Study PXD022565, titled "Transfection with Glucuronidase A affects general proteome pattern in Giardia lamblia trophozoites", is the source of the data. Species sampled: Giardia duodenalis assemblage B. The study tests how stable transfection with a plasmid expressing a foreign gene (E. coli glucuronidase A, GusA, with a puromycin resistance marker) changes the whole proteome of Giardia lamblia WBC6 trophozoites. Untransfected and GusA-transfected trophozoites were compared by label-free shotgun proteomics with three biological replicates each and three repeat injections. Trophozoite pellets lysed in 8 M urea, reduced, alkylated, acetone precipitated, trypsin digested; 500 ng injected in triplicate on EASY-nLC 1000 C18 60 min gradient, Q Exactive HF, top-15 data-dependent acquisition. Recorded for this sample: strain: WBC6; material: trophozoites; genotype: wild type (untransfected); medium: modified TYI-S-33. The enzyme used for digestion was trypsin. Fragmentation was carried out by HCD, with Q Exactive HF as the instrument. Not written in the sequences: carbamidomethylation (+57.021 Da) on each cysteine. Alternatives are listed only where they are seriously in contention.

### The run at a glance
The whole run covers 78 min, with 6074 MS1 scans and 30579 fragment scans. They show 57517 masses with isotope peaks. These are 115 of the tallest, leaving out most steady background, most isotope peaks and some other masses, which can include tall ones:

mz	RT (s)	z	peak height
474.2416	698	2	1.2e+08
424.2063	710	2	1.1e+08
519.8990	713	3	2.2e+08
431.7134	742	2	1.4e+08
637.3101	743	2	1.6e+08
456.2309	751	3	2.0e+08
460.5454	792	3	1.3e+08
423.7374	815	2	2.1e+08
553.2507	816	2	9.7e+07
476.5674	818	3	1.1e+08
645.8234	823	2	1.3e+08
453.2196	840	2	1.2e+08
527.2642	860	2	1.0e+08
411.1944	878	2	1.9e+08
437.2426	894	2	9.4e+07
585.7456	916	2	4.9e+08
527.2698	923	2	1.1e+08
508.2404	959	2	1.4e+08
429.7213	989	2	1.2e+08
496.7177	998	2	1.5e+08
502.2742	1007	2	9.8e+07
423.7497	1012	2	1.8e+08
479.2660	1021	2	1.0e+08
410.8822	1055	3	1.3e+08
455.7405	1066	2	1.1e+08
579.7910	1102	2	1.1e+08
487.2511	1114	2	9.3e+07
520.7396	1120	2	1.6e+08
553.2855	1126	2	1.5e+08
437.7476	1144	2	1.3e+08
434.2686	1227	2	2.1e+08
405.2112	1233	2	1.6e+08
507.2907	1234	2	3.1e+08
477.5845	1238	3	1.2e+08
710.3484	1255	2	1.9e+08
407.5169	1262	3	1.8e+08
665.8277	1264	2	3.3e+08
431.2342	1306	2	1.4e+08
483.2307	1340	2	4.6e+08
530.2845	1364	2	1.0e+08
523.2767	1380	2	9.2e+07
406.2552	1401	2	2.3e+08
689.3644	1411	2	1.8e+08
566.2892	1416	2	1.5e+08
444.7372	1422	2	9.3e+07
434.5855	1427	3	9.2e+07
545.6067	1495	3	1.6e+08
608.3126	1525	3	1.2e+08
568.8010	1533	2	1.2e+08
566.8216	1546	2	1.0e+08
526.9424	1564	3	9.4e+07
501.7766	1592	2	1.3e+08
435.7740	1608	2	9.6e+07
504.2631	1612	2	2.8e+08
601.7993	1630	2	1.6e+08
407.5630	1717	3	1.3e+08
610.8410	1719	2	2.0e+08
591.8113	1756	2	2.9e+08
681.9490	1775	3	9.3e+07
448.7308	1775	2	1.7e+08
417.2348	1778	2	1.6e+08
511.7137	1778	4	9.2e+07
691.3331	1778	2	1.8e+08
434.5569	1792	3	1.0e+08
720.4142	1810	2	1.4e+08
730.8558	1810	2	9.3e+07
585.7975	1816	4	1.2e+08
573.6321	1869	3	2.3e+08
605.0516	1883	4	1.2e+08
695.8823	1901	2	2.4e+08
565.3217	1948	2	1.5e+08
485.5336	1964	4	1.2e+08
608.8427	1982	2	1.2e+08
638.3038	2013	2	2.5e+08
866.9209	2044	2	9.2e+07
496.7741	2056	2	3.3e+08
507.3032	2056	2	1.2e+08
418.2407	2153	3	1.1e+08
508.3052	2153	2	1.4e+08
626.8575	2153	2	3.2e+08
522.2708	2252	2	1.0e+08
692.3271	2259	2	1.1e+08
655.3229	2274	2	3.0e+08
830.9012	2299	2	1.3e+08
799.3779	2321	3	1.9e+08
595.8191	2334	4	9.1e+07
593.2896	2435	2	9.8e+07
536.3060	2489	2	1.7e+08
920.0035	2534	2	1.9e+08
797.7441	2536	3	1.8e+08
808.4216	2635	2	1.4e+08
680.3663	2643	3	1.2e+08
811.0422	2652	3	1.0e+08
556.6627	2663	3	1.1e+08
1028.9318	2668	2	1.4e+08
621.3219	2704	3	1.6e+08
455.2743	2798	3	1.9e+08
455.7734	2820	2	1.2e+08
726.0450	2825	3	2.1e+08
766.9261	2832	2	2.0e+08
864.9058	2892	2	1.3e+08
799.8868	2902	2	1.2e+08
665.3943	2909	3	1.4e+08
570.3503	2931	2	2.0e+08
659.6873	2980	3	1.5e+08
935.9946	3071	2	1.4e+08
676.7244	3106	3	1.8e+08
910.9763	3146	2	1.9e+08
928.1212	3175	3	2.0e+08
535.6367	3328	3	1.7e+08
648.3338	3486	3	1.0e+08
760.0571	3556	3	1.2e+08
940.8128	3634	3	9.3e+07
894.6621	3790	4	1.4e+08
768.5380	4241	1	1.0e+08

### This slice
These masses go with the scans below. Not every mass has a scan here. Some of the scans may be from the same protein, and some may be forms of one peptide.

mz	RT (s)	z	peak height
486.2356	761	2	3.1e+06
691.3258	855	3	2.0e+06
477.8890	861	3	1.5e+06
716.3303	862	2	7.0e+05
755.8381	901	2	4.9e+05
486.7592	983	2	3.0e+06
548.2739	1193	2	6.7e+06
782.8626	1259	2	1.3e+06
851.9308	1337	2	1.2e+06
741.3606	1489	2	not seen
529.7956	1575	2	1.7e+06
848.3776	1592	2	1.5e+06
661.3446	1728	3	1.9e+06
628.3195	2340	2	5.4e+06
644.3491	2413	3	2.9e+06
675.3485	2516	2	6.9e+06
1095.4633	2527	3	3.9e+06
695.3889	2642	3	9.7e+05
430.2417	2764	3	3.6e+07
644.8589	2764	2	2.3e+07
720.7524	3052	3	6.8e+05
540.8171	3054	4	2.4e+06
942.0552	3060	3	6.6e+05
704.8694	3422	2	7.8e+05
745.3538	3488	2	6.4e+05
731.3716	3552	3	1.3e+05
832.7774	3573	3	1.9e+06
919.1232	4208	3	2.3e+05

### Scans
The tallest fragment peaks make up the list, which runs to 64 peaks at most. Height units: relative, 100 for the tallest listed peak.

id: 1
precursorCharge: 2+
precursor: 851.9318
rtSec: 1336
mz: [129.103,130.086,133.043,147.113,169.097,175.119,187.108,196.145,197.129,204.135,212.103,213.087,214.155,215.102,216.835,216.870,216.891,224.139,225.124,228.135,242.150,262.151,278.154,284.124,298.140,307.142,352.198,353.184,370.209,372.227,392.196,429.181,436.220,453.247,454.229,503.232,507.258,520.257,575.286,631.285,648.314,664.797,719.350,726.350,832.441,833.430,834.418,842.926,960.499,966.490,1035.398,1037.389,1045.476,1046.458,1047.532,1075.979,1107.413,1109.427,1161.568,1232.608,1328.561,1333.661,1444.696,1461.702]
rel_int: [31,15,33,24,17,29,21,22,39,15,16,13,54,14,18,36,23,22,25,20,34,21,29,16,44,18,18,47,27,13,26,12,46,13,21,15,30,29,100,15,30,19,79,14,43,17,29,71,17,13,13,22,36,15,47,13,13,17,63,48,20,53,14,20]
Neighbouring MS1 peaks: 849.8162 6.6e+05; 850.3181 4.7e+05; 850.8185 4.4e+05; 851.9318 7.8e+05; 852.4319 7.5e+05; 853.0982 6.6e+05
Peaks accounted for: {"y1": 147.113, "y2": 278.154, "y3": 392.196, "y4": 520.257, "y5": 648.314, "y6": 719.350, "y7": 832.441, "y8": 960.499, "y9": 1047.532, "y10": 1161.568, "y11": 1232.608, "y12": 1333.661, "y13": 1461.702, "b2": 242.150, "b3": 370.209, "y1-H2O": 129.103, "y1-NH3": 130.086, "y4-NH3": 503.232, "y5-NH3": 631.285, "y13-NH3": 1444.696, "b2-H2O": 224.139, "b2-NH3": 225.124, "b3-H2O": 352.198, "b3-NH3": 353.184, "b4-H2O": 453.247, "b4-NH3": 454.229, "b7-NH3": 726.350, "b9-H2O": 966.490, "a2": 214.155, "prec-H2O++": 842.926}
Interpretation: QLQTANSQLAQQNMK (confidence 0.99)
From: Uncharacterized protein (QR46_1110, A0A132NXV1)

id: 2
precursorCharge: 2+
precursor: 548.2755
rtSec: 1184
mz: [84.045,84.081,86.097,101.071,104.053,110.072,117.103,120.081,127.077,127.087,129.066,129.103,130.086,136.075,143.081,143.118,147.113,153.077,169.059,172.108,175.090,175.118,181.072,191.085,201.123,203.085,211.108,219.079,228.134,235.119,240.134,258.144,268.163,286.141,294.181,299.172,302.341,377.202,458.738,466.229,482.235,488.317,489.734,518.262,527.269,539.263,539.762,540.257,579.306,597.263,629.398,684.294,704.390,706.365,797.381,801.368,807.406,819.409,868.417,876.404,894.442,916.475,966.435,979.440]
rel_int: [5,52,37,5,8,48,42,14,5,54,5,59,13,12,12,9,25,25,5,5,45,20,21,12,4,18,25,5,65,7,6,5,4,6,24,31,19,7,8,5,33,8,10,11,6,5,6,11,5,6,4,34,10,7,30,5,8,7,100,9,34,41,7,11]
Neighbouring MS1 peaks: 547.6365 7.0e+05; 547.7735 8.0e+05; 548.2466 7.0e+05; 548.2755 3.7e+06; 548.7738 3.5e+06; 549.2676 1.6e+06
Peaks accounted for: {"y1": 175.118, "y4": 482.235, "y5": 597.263, "y6": 684.294, "y7": 797.381, "y8": 868.417, "b2": 228.134, "b3": 299.172, "y9-NH3": 979.440, "y9-H2O++": 489.734, "b2-NH3": 211.108, "prec-NH3++": 539.762, "imm Q-NH3": 84.045, "imm L/I": 86.097, "imm Q": 101.071, "imm Y": 136.075}
Interpretation: VQALSDSGYR (confidence 0.99)
Probably mixed in: AMSTTDLTEK/2 at m/z 548.76, with y1 147.113, b2 203.085, y3 377.202, y6 706.365, y7 807.406, y8 894.442

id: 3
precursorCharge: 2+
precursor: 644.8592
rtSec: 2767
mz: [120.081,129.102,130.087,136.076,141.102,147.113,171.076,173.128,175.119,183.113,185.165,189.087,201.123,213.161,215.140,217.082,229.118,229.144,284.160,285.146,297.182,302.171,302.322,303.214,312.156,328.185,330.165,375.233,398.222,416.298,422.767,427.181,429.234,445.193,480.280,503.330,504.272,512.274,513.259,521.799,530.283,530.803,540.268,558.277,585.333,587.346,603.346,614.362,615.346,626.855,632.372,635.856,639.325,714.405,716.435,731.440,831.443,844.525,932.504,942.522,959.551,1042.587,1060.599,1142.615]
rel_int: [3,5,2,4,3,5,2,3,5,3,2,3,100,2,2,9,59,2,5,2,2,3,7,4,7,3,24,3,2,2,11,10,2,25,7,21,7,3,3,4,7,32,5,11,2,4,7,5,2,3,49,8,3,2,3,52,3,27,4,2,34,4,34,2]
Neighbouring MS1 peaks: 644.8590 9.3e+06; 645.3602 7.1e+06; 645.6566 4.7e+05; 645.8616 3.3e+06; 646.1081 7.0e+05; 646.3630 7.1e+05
Peaks accounted for: {"y1": 147.113, "y2": 303.214, "y3": 416.298, "y4": 503.330, "y5": 632.372, "y6": 731.440, "y7": 844.525, "y7++": 422.767, "y8": 959.551, "y8++": 480.280, "y9": 1060.599, "y9++": 530.803, "y10++": 587.346, "b2": 229.118, "b3": 330.165, "b4": 445.193, "b5": 558.277, "b10": 1142.615, "y1-H2O": 129.102, "y1-NH3": 130.087, "y5-H2O": 614.362, "y5-NH3": 615.346, "y8-NH3": 942.522, "y9-H2O": 1042.587, "y9-H2O++": 521.799, "b3-H2O": 312.156, "b4-H2O": 427.181, "b5-H2O": 540.268, "a2": 201.123, "a3": 302.171, "a5": 530.283, "prec-H2O++": 635.856, "int LV-CO": 185.165, "int TD-CO": 189.087, "int LV": 213.161, "int LT": 215.140, "int TD": 217.082, "int DLV": 328.185, "int TDLV": 429.234}
Interpretation: DLTDLVESLRK (confidence 0.99)

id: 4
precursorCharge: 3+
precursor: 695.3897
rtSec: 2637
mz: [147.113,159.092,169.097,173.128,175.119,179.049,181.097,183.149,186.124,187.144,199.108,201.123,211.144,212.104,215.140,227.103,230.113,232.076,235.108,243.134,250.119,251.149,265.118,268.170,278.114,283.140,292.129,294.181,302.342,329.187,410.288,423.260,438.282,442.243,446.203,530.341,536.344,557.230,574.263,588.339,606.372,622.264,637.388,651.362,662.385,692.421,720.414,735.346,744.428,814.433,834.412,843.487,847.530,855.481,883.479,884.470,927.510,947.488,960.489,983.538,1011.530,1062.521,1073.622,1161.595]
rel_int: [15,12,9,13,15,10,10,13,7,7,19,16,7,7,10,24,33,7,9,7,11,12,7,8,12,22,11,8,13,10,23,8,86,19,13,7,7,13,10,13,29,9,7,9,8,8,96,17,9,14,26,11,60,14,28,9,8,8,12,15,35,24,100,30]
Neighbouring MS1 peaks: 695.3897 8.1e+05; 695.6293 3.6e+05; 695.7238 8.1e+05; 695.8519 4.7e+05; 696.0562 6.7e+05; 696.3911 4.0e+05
Peaks accounted for: {"y1": 147.113, "y3": 423.260, "y4": 536.344, "y5": 637.388, "y7": 847.530, "y9": 1073.622, "b4": 438.282, "b5++": 268.170, "b6": 606.372, "b7": 720.414, "b8": 883.479, "b8++": 442.243, "b9": 1011.530, "a4": 410.288, "a7": 692.421, "a8": 855.481, "a9": 983.538, "int AP": 169.097, "int PI-CO": 183.149, "int LT-CO": 187.144, "int PE-CO": 199.108, "int PI": 211.144, "int LT": 215.140, "int PE": 227.103, "int NY-CO": 250.119, "int NY": 278.114, "int PAN": 283.140, "int YQ": 292.129, "int PANY": 446.203, "int PANYQ": 574.263, "int PLTLY": 588.339}
Interpretation: RAPIPANYQPEPLTLYIK (confidence 0.99)

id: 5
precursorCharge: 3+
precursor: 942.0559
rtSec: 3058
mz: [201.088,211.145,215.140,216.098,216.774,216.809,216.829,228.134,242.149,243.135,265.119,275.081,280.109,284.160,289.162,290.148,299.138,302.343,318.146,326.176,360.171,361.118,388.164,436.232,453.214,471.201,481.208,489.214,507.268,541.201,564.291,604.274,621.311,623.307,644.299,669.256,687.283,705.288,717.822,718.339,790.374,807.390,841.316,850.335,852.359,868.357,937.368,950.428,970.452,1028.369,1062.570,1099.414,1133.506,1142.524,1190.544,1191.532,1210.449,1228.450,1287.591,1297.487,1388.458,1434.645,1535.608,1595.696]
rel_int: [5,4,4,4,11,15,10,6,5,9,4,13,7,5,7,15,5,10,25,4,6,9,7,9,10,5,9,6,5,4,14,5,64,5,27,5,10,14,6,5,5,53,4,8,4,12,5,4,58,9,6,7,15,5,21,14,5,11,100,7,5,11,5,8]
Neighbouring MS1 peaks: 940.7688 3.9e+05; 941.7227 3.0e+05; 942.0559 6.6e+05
Peaks accounted for: {"y2": 289.162, "y3": 436.232, "y4": 507.268, "y5": 564.291, "y6": 621.311, "y7": 807.390, "y8": 970.452, "y9": 1133.506, "y10": 1190.544, "y11": 1287.591, "y11++": 644.299, "y12": 1434.645, "y12++": 717.822, "b3": 275.081, "b4": 388.164, "b5": 489.214, "b7": 705.288, "b8": 868.357, "b9": 1028.369, "b10": 1099.414, "b11": 1228.450, "y6-NH3": 604.274, "y7-NH3": 790.374, "b5-H2O": 471.201, "b7-H2O": 687.283, "b8-H2O": 850.335, "b11-H2O": 1210.449, "a4": 360.171, "int AE": 201.088, "int LT": 215.140, "int GGL": 228.134, "int PGY": 318.146, "int CAE": 361.118, "int PGYY": 481.208}
Interpretation: CGGLTSEYCAECFPGYYWGGAFNR with an M+2 precursor (confidence 0.99)

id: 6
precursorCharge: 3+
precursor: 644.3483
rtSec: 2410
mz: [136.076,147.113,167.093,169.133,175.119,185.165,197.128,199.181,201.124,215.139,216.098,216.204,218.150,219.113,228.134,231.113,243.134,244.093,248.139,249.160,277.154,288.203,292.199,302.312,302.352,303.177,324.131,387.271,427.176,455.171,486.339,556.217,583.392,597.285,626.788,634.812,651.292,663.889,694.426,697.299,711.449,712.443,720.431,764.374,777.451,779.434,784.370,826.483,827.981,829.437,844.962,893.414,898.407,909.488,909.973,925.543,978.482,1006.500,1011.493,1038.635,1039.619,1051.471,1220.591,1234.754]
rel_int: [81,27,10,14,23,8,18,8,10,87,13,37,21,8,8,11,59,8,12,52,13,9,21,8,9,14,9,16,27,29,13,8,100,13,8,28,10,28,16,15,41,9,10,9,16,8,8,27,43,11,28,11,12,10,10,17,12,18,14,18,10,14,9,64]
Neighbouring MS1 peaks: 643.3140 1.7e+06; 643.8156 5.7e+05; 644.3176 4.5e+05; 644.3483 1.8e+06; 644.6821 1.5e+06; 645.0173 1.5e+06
Peaks accounted for: {"y1": 175.119, "y2": 288.203, "y3": 387.271, "y4": 486.339, "y5": 583.392, "y5++": 292.199, "y6": 711.449, "y7": 826.483, "y8": 925.543, "y9": 1038.635, "y11": 1234.754, "y14++": 779.434, "y15++": 844.962, "y16++": 909.488, "b2": 243.134, "b6": 697.299, "b8": 893.414, "b9": 1006.500, "b11": 1220.591, "y6-NH3": 694.426, "b14-NH3++": 764.374, "a2": 215.139, "int PV-CO": 169.133, "int PV": 197.128, "int DQ-CO": 216.098, "int DQ": 244.093, "int EGH": 324.131, "int MEGH": 455.171}
Interpretation: LEMEGHPVLVDQPVVIR (confidence 0.90)

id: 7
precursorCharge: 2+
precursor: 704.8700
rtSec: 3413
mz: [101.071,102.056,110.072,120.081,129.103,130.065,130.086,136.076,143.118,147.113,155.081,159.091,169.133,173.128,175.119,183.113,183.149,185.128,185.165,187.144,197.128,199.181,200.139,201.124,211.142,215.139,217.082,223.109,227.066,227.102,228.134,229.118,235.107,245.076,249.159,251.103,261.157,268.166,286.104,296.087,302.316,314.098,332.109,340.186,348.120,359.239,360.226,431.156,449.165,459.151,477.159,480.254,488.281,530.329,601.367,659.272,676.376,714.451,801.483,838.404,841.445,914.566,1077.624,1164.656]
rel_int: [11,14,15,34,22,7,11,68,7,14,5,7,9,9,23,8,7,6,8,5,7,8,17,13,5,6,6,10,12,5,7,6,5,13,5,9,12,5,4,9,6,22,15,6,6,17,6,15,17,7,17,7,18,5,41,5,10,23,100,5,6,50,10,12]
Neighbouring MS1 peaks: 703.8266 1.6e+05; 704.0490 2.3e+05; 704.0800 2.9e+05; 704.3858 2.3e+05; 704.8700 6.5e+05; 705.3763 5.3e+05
Peaks accounted for: {"y1": 175.119, "y3": 359.239, "y4": 488.281, "y5": 601.367, "y6": 714.451, "y7": 801.483, "y8": 914.566, "y9": 1077.624, "y10": 1164.656, "b2": 245.076, "b3": 332.109, "b2-H2O": 227.066, "b3-H2O": 314.098, "b4-H2O": 477.159, "a1": 102.056, "a2": 217.082, "int LS-CO": 173.128, "int LS-H2O": 183.113, "int AL": 185.128, "int LS": 201.124, "int SY-CO": 223.109, "int SY": 251.103, "imm Y": 136.076}
Interpretation: EDSYLSILEALR (confidence 0.99)
From: CTP synthase (QR46_0802, A0A132NYN3)

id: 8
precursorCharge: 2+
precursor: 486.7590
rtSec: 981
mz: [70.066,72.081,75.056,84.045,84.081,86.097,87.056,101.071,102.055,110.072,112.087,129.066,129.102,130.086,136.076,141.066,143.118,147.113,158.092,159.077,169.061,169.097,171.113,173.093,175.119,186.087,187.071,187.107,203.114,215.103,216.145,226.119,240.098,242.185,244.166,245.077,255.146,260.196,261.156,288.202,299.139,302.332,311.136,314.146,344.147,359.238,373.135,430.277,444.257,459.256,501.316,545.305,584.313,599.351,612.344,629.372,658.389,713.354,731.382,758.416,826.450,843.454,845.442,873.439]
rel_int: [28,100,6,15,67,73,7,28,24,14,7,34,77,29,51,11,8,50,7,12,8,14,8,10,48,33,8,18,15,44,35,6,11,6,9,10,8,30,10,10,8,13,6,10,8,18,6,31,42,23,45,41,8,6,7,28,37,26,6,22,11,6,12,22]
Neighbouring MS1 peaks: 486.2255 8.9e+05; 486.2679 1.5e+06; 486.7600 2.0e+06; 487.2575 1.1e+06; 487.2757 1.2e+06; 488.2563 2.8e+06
Peaks accounted for: {"y1": 175.119, "y2": 288.202, "y3": 359.238, "y4": 430.277, "y5": 501.316, "y6": 629.372, "y7": 758.416, "y8": 873.439, "b2": 215.103, "b3": 344.147, "y1-NH3": 158.092, "y6-NH3": 612.344, "a2": 187.107, "int DEQ": 373.135, "imm V": 72.081, "imm E-H2O": 84.045, "imm L/I": 86.097, "imm Q": 101.071, "imm E": 102.055, "imm R-NH3": 112.087}
Interpretation: VDEQAAAIR (confidence 0.99)
Probably mixed in: GAGQLTPATR/2 at m/z 486.27, with b2 129.066, b3 186.087, b4 314.146, y4 444.257, y5 545.305, y6 658.389

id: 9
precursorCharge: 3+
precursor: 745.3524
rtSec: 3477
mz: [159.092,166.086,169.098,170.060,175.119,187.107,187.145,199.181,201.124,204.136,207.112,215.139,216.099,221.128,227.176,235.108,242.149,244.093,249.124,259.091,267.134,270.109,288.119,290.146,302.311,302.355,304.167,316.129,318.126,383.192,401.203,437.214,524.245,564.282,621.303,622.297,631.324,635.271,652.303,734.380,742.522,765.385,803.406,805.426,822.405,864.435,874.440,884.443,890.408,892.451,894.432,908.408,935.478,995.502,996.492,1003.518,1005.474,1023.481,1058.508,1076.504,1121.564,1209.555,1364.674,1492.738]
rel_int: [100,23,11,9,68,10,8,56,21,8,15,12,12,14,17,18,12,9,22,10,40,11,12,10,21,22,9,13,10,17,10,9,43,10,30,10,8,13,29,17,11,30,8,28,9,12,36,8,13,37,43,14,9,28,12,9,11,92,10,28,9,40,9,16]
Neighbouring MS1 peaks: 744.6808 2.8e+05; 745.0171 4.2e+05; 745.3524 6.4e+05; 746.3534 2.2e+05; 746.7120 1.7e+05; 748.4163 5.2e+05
Peaks accounted for: {"y1": 175.119, "y2": 290.146, "y3": 437.214, "y4": 524.245, "y5": 652.303, "y6": 765.385, "y6++": 383.192, "y7": 894.432, "b5": 621.303, "b6": 734.380, "b7": 805.426, "b8": 892.451, "b9": 1023.481, "b10": 1209.555, "y5-NH3": 635.271, "b8-H2O": 874.440, "b9-H2O": 1005.474, "a9": 995.502, "int YA-CO": 207.112, "int QS": 216.099, "int YA": 235.108, "int LQ": 242.149, "int EE": 259.091, "int WE": 316.129, "int MW": 318.126, "int EIAS": 401.203, "imm W": 159.092}
Interpretation: RYATEIASMWEELQSFDR with an M+2 precursor (confidence 0.99)

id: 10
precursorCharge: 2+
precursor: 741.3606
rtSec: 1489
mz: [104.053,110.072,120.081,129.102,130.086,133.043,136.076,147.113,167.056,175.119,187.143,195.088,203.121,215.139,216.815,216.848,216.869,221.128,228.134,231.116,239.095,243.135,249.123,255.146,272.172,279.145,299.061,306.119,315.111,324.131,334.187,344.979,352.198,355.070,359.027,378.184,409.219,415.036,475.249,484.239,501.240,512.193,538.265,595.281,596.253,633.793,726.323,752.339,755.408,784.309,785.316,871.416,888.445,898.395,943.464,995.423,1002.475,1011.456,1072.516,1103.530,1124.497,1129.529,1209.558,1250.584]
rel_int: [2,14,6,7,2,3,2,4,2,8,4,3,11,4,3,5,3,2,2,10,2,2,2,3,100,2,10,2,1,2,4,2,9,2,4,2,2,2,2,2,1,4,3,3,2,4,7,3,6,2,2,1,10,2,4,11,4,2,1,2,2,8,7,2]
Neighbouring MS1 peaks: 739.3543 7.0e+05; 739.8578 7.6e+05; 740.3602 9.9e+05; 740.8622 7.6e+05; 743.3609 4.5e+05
Peaks accounted for: none made
Interpretation: none found

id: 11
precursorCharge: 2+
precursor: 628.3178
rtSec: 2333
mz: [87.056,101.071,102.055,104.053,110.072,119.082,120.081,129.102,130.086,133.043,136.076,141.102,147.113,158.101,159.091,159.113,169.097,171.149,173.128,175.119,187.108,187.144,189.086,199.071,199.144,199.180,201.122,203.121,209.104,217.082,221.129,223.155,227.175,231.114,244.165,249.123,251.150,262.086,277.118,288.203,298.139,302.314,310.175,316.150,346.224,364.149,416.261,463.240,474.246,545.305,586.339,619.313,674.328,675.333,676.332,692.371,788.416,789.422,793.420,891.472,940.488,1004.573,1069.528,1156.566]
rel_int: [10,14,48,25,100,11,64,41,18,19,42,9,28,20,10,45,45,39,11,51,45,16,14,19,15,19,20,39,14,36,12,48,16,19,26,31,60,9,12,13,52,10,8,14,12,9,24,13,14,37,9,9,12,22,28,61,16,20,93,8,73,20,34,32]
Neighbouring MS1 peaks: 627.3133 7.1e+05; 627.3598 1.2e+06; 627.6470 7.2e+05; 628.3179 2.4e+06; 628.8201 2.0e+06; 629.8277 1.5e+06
Peaks accounted for: {"y1": 175.119, "y2": 288.203, "y3": 416.261, "y4": 545.305, "y5": 692.371, "y6": 793.420, "y7": 940.488, "y8": 1069.528, "y9": 1156.566, "b2": 187.108, "b3": 316.150, "b2-H2O": 169.097, "b3-H2O": 298.139, "a2": 159.113, "prec-H2O++": 619.313, "int SE-CO": 189.086, "int SE-H2O": 199.071, "int SE": 217.082, "int FT-CO": 221.129, "int FT-H2O": 231.114, "int FT": 249.123, "int EF": 277.118, "int SEF": 364.149, "imm Q": 101.071, "imm E": 102.055, "imm F": 120.081}
Interpretation: VSEFTFEQLR (confidence 0.99)

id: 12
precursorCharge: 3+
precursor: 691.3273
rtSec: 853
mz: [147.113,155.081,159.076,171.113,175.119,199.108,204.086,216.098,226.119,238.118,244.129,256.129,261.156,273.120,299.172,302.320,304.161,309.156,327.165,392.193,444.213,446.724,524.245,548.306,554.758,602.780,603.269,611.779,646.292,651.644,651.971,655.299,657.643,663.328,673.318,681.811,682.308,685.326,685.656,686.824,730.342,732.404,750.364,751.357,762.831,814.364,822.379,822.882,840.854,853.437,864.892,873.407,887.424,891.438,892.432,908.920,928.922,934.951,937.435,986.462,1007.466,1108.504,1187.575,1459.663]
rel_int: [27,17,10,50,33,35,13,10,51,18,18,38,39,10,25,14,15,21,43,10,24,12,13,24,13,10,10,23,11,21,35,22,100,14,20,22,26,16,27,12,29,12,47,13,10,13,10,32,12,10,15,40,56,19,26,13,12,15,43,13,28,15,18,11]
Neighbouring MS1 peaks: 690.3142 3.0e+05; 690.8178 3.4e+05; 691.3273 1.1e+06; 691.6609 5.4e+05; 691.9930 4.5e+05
Peaks accounted for: {"y1": 147.113, "y2": 261.156, "y5": 548.306, "y6": 663.328, "y7": 750.364, "y8": 887.424, "y8++": 444.213, "y11": 1187.575, "y13++": 686.824, "y14": 1459.663, "y14++": 730.342, "y16++": 822.882, "y17++": 873.407, "y18++": 908.920, "y19++": 937.435, "y20+++": 657.643, "b2": 199.108, "b3": 256.129, "b4": 327.165, "b16++": 762.831, "y2-NH3": 244.129, "y16-NH3++": 814.364, "y17-NH3++": 864.892, "y19-NH3++": 928.922, "b3-H2O": 238.118, "b4-H2O": 309.156, "b8-H2O": 682.308, "b18-H2O++": 840.854, "a2": 171.113, "a4": 299.172, "prec-H2O+++": 685.326, "prec-NH3+++": 685.656, "int PG": 155.081, "int TG": 159.076, "int QS": 216.098, "int PGA": 226.119, "int GQS": 273.120}
Interpretation: TPGATGQSGQSNVHSDSSLNK (confidence 0.99)

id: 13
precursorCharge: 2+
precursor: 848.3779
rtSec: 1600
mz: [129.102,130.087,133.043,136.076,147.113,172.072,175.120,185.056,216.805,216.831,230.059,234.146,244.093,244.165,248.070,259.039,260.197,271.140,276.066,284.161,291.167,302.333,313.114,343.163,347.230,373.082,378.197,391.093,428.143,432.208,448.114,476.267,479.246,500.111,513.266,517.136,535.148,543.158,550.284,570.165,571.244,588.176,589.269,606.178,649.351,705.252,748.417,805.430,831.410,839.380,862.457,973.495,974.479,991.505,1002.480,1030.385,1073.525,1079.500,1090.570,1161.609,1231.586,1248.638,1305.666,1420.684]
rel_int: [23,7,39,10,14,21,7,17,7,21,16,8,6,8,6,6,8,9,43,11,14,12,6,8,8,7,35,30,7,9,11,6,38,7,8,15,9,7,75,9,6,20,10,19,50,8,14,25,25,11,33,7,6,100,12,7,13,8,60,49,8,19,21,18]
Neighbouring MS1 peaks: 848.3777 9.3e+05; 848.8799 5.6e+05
Peaks accounted for: {"y1": 147.113, "y2": 234.146, "y3": 291.167, "y4": 378.197, "y5": 479.246, "y6": 550.284, "y7": 649.351, "y8": 748.417, "y9": 862.457, "y10": 991.505, "y11": 1090.570, "y12": 1161.609, "y13": 1248.638, "y14": 1305.666, "y15": 1420.684, "b2": 276.066, "b3": 391.093, "b4": 448.114, "b5": 535.148, "b6": 606.178, "b7": 705.252, "y1-H2O": 129.102, "y1-NH3": 130.087, "y10-H2O": 973.495, "y10-NH3": 974.479, "b3-H2O": 373.082, "b5-H2O": 517.136, "b6-H2O": 588.176, "b10-NH3": 1030.385, "a1": 133.043, "a2": 248.070, "prec-H2O++": 839.380, "int EN": 244.093, "int VEN": 343.163}
Interpretation: CDDGSAVENVVATSGSK (confidence 0.99)

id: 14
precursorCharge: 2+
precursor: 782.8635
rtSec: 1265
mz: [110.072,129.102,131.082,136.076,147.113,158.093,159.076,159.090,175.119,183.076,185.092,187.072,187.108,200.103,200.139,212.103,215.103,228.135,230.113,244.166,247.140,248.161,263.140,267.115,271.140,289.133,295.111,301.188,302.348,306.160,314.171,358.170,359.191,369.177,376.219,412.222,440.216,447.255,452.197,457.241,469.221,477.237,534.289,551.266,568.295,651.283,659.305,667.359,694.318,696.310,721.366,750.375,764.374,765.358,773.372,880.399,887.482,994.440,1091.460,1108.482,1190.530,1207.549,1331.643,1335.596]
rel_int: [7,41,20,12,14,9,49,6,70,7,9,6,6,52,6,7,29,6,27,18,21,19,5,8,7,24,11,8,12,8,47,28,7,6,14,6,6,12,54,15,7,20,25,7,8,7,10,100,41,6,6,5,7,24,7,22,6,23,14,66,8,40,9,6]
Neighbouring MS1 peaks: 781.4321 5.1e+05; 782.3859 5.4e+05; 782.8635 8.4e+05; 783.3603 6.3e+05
Peaks accounted for: {"y1": 147.113, "y2": 248.161, "y3": 376.219, "y4": 447.255, "y5": 534.289, "y6": 694.318, "y7": 880.399, "y8": 994.440, "y9": 1108.482, "y10": 1207.549, "y11": 1335.596, "b2": 159.076, "b3": 230.113, "b4": 358.170, "b5": 457.241, "y1-H2O": 129.102, "y3-NH3": 359.191, "y9-NH3": 1091.460, "y10-NH3": 1190.530, "y11-H2O++": 659.305, "b3-H2O": 212.103, "b5-NH3": 440.216, "a2": 131.082, "int AQ": 200.103, "int QV-CO": 200.139, "int QV": 228.135, "int AAQ": 271.140, "imm W": 159.090}
Interpretation: SAAQVNNWCSAQTK (confidence 0.99)

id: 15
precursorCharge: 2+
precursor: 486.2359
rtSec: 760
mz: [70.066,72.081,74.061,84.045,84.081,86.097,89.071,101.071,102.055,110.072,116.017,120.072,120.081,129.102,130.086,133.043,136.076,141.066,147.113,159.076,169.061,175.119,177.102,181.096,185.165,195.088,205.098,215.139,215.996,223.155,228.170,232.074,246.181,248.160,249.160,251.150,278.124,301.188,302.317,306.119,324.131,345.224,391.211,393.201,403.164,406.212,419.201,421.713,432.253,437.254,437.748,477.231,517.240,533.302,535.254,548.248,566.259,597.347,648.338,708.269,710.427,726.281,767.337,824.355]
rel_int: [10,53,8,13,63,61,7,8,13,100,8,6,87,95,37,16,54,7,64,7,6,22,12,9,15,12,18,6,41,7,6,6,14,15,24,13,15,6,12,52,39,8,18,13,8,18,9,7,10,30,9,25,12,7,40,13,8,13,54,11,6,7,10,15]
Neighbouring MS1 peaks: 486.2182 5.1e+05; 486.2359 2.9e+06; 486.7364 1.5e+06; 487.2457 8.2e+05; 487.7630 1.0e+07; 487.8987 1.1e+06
Peaks accounted for: {"y1": 147.113, "y2": 246.181, "y3": 406.212, "y4": 535.254, "y5": 648.338, "y6++": 393.201, "y7++": 421.713, "b3": 324.131, "b5": 566.259, "b6": 726.281, "y1-H2O": 129.102, "y1-NH3": 130.086, "y2-H2O": 228.170, "y4-H2O": 517.240, "b2-H2O": 169.061, "b3-H2O": 306.119, "b4-H2O": 419.201, "b5-H2O": 548.248, "b6-H2O": 708.269, "a1": 102.055, "a2": 159.076, "prec-H2O++": 477.231, "int GH": 195.088, "int HI-CO": 223.155, "int HI": 251.150, "int IEC": 403.164, "imm V": 72.081, "imm E-H2O": 84.045, "imm K-NH3": 84.081, "imm L/I": 86.097, "imm H": 110.072, "imm C(cam)": 133.043}
Interpretation: EGHIECVK (confidence 0.99)

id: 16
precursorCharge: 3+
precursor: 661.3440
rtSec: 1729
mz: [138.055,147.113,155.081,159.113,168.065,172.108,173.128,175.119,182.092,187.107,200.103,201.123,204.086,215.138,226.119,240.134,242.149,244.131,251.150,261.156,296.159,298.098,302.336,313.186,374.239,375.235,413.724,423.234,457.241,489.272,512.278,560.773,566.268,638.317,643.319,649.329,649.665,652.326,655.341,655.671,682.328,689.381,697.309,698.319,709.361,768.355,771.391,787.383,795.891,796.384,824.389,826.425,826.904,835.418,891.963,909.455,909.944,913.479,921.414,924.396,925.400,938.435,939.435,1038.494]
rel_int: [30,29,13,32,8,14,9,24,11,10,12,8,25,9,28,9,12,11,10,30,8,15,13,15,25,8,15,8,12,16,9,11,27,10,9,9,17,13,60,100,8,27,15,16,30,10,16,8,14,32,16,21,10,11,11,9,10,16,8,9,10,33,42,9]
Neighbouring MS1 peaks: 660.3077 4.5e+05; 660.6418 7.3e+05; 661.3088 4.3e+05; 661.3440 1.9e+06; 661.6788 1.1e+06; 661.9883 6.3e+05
Peaks accounted for: {"y1": 147.113, "y2": 261.156, "y3": 374.239, "y6": 689.381, "y7++": 413.724, "y8": 913.479, "y8++": 457.241, "y13++": 771.391, "y14++": 835.418, "y15++": 891.963, "b2": 200.103, "b3": 313.186, "y2-NH3": 244.131, "y14-NH3++": 826.904, "b2-H2O": 182.092, "b3-NH3": 296.159, "b4-H2O": 423.234, "b8-NH3": 939.435, "b11-H2O++": 638.317, "b12-NH3++": 682.328, "b14-H2O++": 795.891, "b14-NH3++": 796.384, "b16-H2O++": 909.455, "b16-NH3++": 909.944, "a2": 172.108, "prec-H2O+++": 655.341, "prec-NH3+++": 655.671, "int LS-CO": 173.128, "int LS": 201.123, "int LQ": 242.149}
Interpretation: QALQKEEELSHSIDLNK (confidence 0.99)

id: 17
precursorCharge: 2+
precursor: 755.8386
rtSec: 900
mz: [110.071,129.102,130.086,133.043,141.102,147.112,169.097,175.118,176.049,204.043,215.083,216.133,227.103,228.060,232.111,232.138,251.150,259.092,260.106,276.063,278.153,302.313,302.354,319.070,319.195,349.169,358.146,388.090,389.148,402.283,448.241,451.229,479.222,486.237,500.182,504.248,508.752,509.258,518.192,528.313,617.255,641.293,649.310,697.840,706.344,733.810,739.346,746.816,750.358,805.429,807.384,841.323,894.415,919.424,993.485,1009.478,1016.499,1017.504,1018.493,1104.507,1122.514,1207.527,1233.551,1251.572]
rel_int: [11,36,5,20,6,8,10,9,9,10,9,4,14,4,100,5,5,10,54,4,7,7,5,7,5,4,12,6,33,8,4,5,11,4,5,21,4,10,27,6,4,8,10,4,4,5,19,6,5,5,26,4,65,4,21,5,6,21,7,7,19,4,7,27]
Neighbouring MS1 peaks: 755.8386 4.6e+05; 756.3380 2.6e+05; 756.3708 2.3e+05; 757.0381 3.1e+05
Peaks accounted for: {"y1": 147.112, "y3": 319.195, "y4": 448.241, "y6": 649.310, "y7": 750.358, "y8": 807.384, "y9": 894.415, "y10": 993.485, "y11": 1122.514, "y12": 1251.572, "b2": 260.106, "b3": 389.148, "b4": 518.192, "b5": 617.255, "y1-H2O": 129.102, "y1-NH3": 130.086, "y11-H2O": 1104.507, "y12-H2O": 1233.551, "b4-H2O": 500.182, "a1": 133.043, "a2": 232.111, "int EE": 259.092}
Interpretation: CVEEVSGTSNETAK (confidence 0.99)

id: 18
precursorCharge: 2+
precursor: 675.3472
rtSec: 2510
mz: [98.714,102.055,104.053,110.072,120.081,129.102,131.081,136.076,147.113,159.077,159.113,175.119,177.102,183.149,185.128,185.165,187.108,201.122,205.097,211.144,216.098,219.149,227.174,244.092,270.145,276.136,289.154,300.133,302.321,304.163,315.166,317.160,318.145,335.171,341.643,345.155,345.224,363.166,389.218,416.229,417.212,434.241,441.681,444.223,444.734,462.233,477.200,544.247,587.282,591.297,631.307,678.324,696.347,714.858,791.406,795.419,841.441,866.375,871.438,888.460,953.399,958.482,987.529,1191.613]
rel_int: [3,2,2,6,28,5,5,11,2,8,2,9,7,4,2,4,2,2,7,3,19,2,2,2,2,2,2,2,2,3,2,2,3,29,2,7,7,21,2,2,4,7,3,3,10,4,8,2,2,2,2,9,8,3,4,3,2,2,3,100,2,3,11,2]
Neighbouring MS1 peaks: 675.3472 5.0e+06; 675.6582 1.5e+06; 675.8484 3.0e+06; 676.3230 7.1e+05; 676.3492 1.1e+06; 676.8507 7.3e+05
Peaks accounted for: {"y1": 175.119, "y3": 345.224, "y5": 591.297, "y6": 678.324, "y7": 791.406, "y8": 888.460, "y8++": 444.734, "y9": 987.529, "y11": 1191.613, "b2": 159.077, "b3": 216.098, "b4": 363.166, "b5": 462.233, "y8-NH3": 871.438, "b4-H2O": 345.155, "b5-H2O": 444.223, "a2": 131.081, "a4": 335.171, "a5": 434.241, "int GF-CO": 177.102, "int PL-CO": 183.149, "int LS": 201.122, "int GF": 205.097, "int PL": 211.144, "int AGF": 276.136, "int GFV": 304.163, "int PLSMD": 544.247, "imm M": 104.053, "imm F": 120.081}
Interpretation: SAGFVPLSMDAVR (confidence 0.99)

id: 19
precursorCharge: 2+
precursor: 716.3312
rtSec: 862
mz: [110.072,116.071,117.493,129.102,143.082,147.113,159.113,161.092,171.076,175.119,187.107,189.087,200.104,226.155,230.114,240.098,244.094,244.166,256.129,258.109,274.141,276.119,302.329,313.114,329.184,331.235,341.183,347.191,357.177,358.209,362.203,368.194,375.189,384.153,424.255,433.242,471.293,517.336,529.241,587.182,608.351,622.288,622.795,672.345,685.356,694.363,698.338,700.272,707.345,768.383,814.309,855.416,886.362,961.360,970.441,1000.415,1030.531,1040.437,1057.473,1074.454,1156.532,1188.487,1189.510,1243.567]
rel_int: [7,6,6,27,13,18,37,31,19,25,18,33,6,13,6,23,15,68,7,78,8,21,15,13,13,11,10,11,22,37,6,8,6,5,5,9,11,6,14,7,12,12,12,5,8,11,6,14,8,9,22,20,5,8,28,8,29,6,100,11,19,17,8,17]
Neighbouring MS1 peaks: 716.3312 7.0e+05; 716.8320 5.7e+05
Peaks accounted for: {"y1": 147.113, "y2": 244.166, "y3": 358.209, "y4": 471.293, "y5": 608.351, "y6": 768.383, "y7": 855.416, "y8": 970.441, "y9": 1057.473, "y9++": 529.241, "y10": 1156.532, "y11": 1243.567, "y11++": 622.288, "b2": 189.087, "b3": 276.119, "b4": 375.189, "b9": 961.360, "b10": 1074.454, "b11": 1188.487, "y1-H2O": 129.102, "y2-H2O": 226.155, "y3-NH3": 341.183, "y9-NH3": 1040.437, "b2-H2O": 171.076, "b3-H2O": 258.109, "b4-H2O": 357.177, "a2": 161.092, "a4": 347.191, "int SV-CO": 159.113, "int SV": 187.107, "int SSV-H2O": 256.129, "int SSV": 274.141, "imm H": 110.072, "y11++ iso1": 622.795}
Interpretation: TSSVSDSCHINPK (confidence 0.99)

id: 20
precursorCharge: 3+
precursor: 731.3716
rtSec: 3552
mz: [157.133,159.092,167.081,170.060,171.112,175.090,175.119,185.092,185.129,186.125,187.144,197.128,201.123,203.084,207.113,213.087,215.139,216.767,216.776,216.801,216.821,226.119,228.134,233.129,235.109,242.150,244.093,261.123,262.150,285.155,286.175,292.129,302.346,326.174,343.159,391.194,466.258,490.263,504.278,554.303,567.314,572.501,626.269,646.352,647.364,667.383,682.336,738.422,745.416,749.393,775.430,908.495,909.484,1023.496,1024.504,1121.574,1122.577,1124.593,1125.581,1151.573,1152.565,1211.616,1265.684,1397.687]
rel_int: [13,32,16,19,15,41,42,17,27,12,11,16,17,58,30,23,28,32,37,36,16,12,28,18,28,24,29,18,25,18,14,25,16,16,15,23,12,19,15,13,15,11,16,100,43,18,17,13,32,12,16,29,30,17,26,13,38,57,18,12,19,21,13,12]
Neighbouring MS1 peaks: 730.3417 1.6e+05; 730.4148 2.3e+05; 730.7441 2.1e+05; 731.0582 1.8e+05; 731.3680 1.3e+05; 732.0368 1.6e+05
Peaks accounted for: {"y1": 175.119, "y4": 554.303, "y5": 667.383, "y6": 738.422, "y10": 1124.593, "y11": 1211.616, "y12": 1397.687, "b2": 235.109, "b3": 292.129, "a2": 207.113, "imm W": 159.092}
Interpretation: SFGLNYLWSPSMAALIEHR (confidence 0.99)

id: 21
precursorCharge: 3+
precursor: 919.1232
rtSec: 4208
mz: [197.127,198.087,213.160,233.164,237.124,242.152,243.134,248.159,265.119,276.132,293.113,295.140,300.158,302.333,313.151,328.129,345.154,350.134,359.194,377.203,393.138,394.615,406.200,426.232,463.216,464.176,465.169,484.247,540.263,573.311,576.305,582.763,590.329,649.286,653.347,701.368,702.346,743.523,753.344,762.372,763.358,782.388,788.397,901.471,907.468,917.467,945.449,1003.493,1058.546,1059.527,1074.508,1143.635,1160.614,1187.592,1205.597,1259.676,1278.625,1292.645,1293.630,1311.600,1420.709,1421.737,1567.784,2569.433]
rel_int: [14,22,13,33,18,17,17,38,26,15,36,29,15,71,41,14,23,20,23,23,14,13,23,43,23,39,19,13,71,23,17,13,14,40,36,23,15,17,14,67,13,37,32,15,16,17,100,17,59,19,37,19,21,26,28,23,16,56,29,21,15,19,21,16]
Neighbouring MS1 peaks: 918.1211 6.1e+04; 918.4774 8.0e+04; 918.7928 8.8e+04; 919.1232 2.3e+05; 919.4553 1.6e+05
Peaks accounted for: {"y2": 248.159, "y3": 377.203, "y4": 540.263, "y5": 653.347, "y6": 782.388, "y7": 945.449, "y8": 1058.546, "y9": 1205.597, "y10": 1292.645, "y11": 1420.709, "y12": 1567.784, "b3": 300.158, "b6": 649.286, "b7": 762.372, "b10": 1074.508, "b11": 1187.592, "y3-H2O": 359.194, "y11-NH3++": 702.346, "int EL": 243.134, "int YE-CO": 265.119, "int FQ": 276.132, "int YE": 293.113, "int PSQ-H2O": 295.140, "int PSQ": 313.151, "int GYE": 350.134, "int YEL": 406.200, "int LPSQ": 426.232, "int GYEL": 463.216}
Interpretation: LADGYELPSQLFQSFIYEIYETK with an M+1 precursor (confidence 0.99)

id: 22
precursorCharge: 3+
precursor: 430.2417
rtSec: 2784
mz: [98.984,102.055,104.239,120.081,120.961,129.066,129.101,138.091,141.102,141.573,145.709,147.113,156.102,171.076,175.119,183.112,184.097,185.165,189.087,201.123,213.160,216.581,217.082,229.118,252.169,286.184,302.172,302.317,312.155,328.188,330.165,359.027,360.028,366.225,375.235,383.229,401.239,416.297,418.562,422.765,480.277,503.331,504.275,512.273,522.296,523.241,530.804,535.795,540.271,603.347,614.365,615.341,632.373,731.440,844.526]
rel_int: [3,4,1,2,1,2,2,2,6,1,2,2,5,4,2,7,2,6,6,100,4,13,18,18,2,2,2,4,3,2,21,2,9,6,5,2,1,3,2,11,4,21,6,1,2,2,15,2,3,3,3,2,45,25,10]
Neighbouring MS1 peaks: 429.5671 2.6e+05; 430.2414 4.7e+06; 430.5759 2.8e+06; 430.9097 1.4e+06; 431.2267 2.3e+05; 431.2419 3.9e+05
Same neutral mass as scan 3, in a different charge state and at about the same time. Shared peaks include that scan's y3, y4, y5, y6, y7, y7++, y8++ and y9++.
Peaks accounted for: {"y1": 147.113, "y3": 416.297, "y4": 503.331, "y4++": 252.169, "y5": 632.373, "y6": 731.440, "y6++": 366.225, "y7": 844.526, "y7++": 422.765, "y8++": 480.277, "y9++": 530.804, "b2": 229.118, "b3": 330.165, "y1-H2O": 129.101, "y2-NH3": 286.184, "y5-H2O": 614.365, "y5-NH3": 615.341, "y9-NH3++": 522.296, "b3-H2O": 312.155, "b5-H2O": 540.271, "a2": 201.123, "a3": 302.172, "int LV-CO": 185.165, "int TD-CO": 189.087, "int LV": 213.160, "int TD": 217.082, "int DLV": 328.188, "imm E": 102.055}
Interpretation: DLTDLVESLRK (confidence 0.99)

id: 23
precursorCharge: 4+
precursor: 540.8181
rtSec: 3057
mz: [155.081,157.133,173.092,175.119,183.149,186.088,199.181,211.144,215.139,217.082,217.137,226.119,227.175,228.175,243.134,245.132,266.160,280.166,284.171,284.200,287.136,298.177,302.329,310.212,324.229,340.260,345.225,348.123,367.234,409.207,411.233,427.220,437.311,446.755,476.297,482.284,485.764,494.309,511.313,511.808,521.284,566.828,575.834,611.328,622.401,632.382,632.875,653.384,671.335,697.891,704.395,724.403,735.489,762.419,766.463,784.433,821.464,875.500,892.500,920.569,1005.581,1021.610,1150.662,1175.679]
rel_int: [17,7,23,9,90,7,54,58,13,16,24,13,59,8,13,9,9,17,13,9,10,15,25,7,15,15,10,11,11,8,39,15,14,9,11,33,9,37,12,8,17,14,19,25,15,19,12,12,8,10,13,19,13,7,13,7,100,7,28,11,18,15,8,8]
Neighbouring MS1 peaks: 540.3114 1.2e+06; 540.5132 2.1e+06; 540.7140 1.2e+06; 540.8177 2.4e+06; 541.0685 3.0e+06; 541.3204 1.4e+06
Peaks accounted for: {"y2": 284.171, "y4": 494.309, "y5": 622.401, "y6": 735.489, "y8": 920.569, "y9": 1021.610, "y9++": 511.313, "y10": 1150.662, "y10++": 575.834, "y11++": 632.382, "y12++": 697.891, "y13++": 762.419, "b2": 227.175, "b3": 340.260, "b4": 437.311, "b7": 766.463, "y2-H2O": 266.160, "y4-H2O": 476.297, "y10-H2O++": 566.828, "a2": 199.181, "int PIS-H2O": 280.166, "int TGQ": 287.136, "int PIS": 298.177, "int IIP": 324.229, "int SEM": 348.123, "int PISE": 427.220}
Interpretation: LIIPISEMLETGQIKPLHK (confidence 0.99)
From: CTP synthase (QR46_0802, A0A132NYN3)

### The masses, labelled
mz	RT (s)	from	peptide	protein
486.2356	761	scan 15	EGHIECVK	-
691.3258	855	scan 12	TPGATGQSGQSNVHSDSSLNK	-
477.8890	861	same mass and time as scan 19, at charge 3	TSSVSDSCHINPK	-
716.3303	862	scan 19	TSSVSDSCHINPK	-
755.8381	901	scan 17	CVEEVSGTSNETAK	-
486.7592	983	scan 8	VDEQAAAIR	-
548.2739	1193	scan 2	VQALSDSGYR	-
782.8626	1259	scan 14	SAAQVNNWCSAQTK	-
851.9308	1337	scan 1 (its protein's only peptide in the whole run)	QLQTANSQLAQQNMK	Uncharacterized protein (A0A132NXV1) (rests on one peptide)
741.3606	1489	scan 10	unlabelled	-
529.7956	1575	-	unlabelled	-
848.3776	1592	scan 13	CDDGSAVENVVATSGSK	-
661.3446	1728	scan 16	QALQKEEELSHSIDLNK	-
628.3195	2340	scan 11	VSEFTFEQLR	-
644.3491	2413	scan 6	LEMEGHPVLVDQPVVIR	-
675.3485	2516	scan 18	SAGFVPLSMDAVR	-
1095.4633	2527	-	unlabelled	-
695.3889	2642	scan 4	RAPIPANYQPEPLTLYIK	-
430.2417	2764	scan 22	DLTDLVESLRK	-
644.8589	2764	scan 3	DLTDLVESLRK	-
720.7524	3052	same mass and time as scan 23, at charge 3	LIIPISEMLETGQIKPLHK	CTP synthase (A0A132NYN3)
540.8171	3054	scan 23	LIIPISEMLETGQIKPLHK	CTP synthase (A0A132NYN3)
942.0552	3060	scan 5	CGGLTSEYCAECFPGYYWGGAFNR with an M+2 precursor	-
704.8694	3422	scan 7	EDSYLSILEALR	CTP synthase (A0A132NYN3)
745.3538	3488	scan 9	RYATEIASMWEELQSFDR with an M+2 precursor	-
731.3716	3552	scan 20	SFGLNYLWSPSMAALIEHR	-
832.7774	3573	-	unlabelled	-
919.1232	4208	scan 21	LADGYELPSQLFQSFIYEIYETK with an M+1 precursor	-

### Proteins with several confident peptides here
- Scans 7 and 23: 2 peptides of CTP synthase (QR46_0802, A0A132NYN3). These scans cover residues 728-739 and 841-859 of its 981 residues.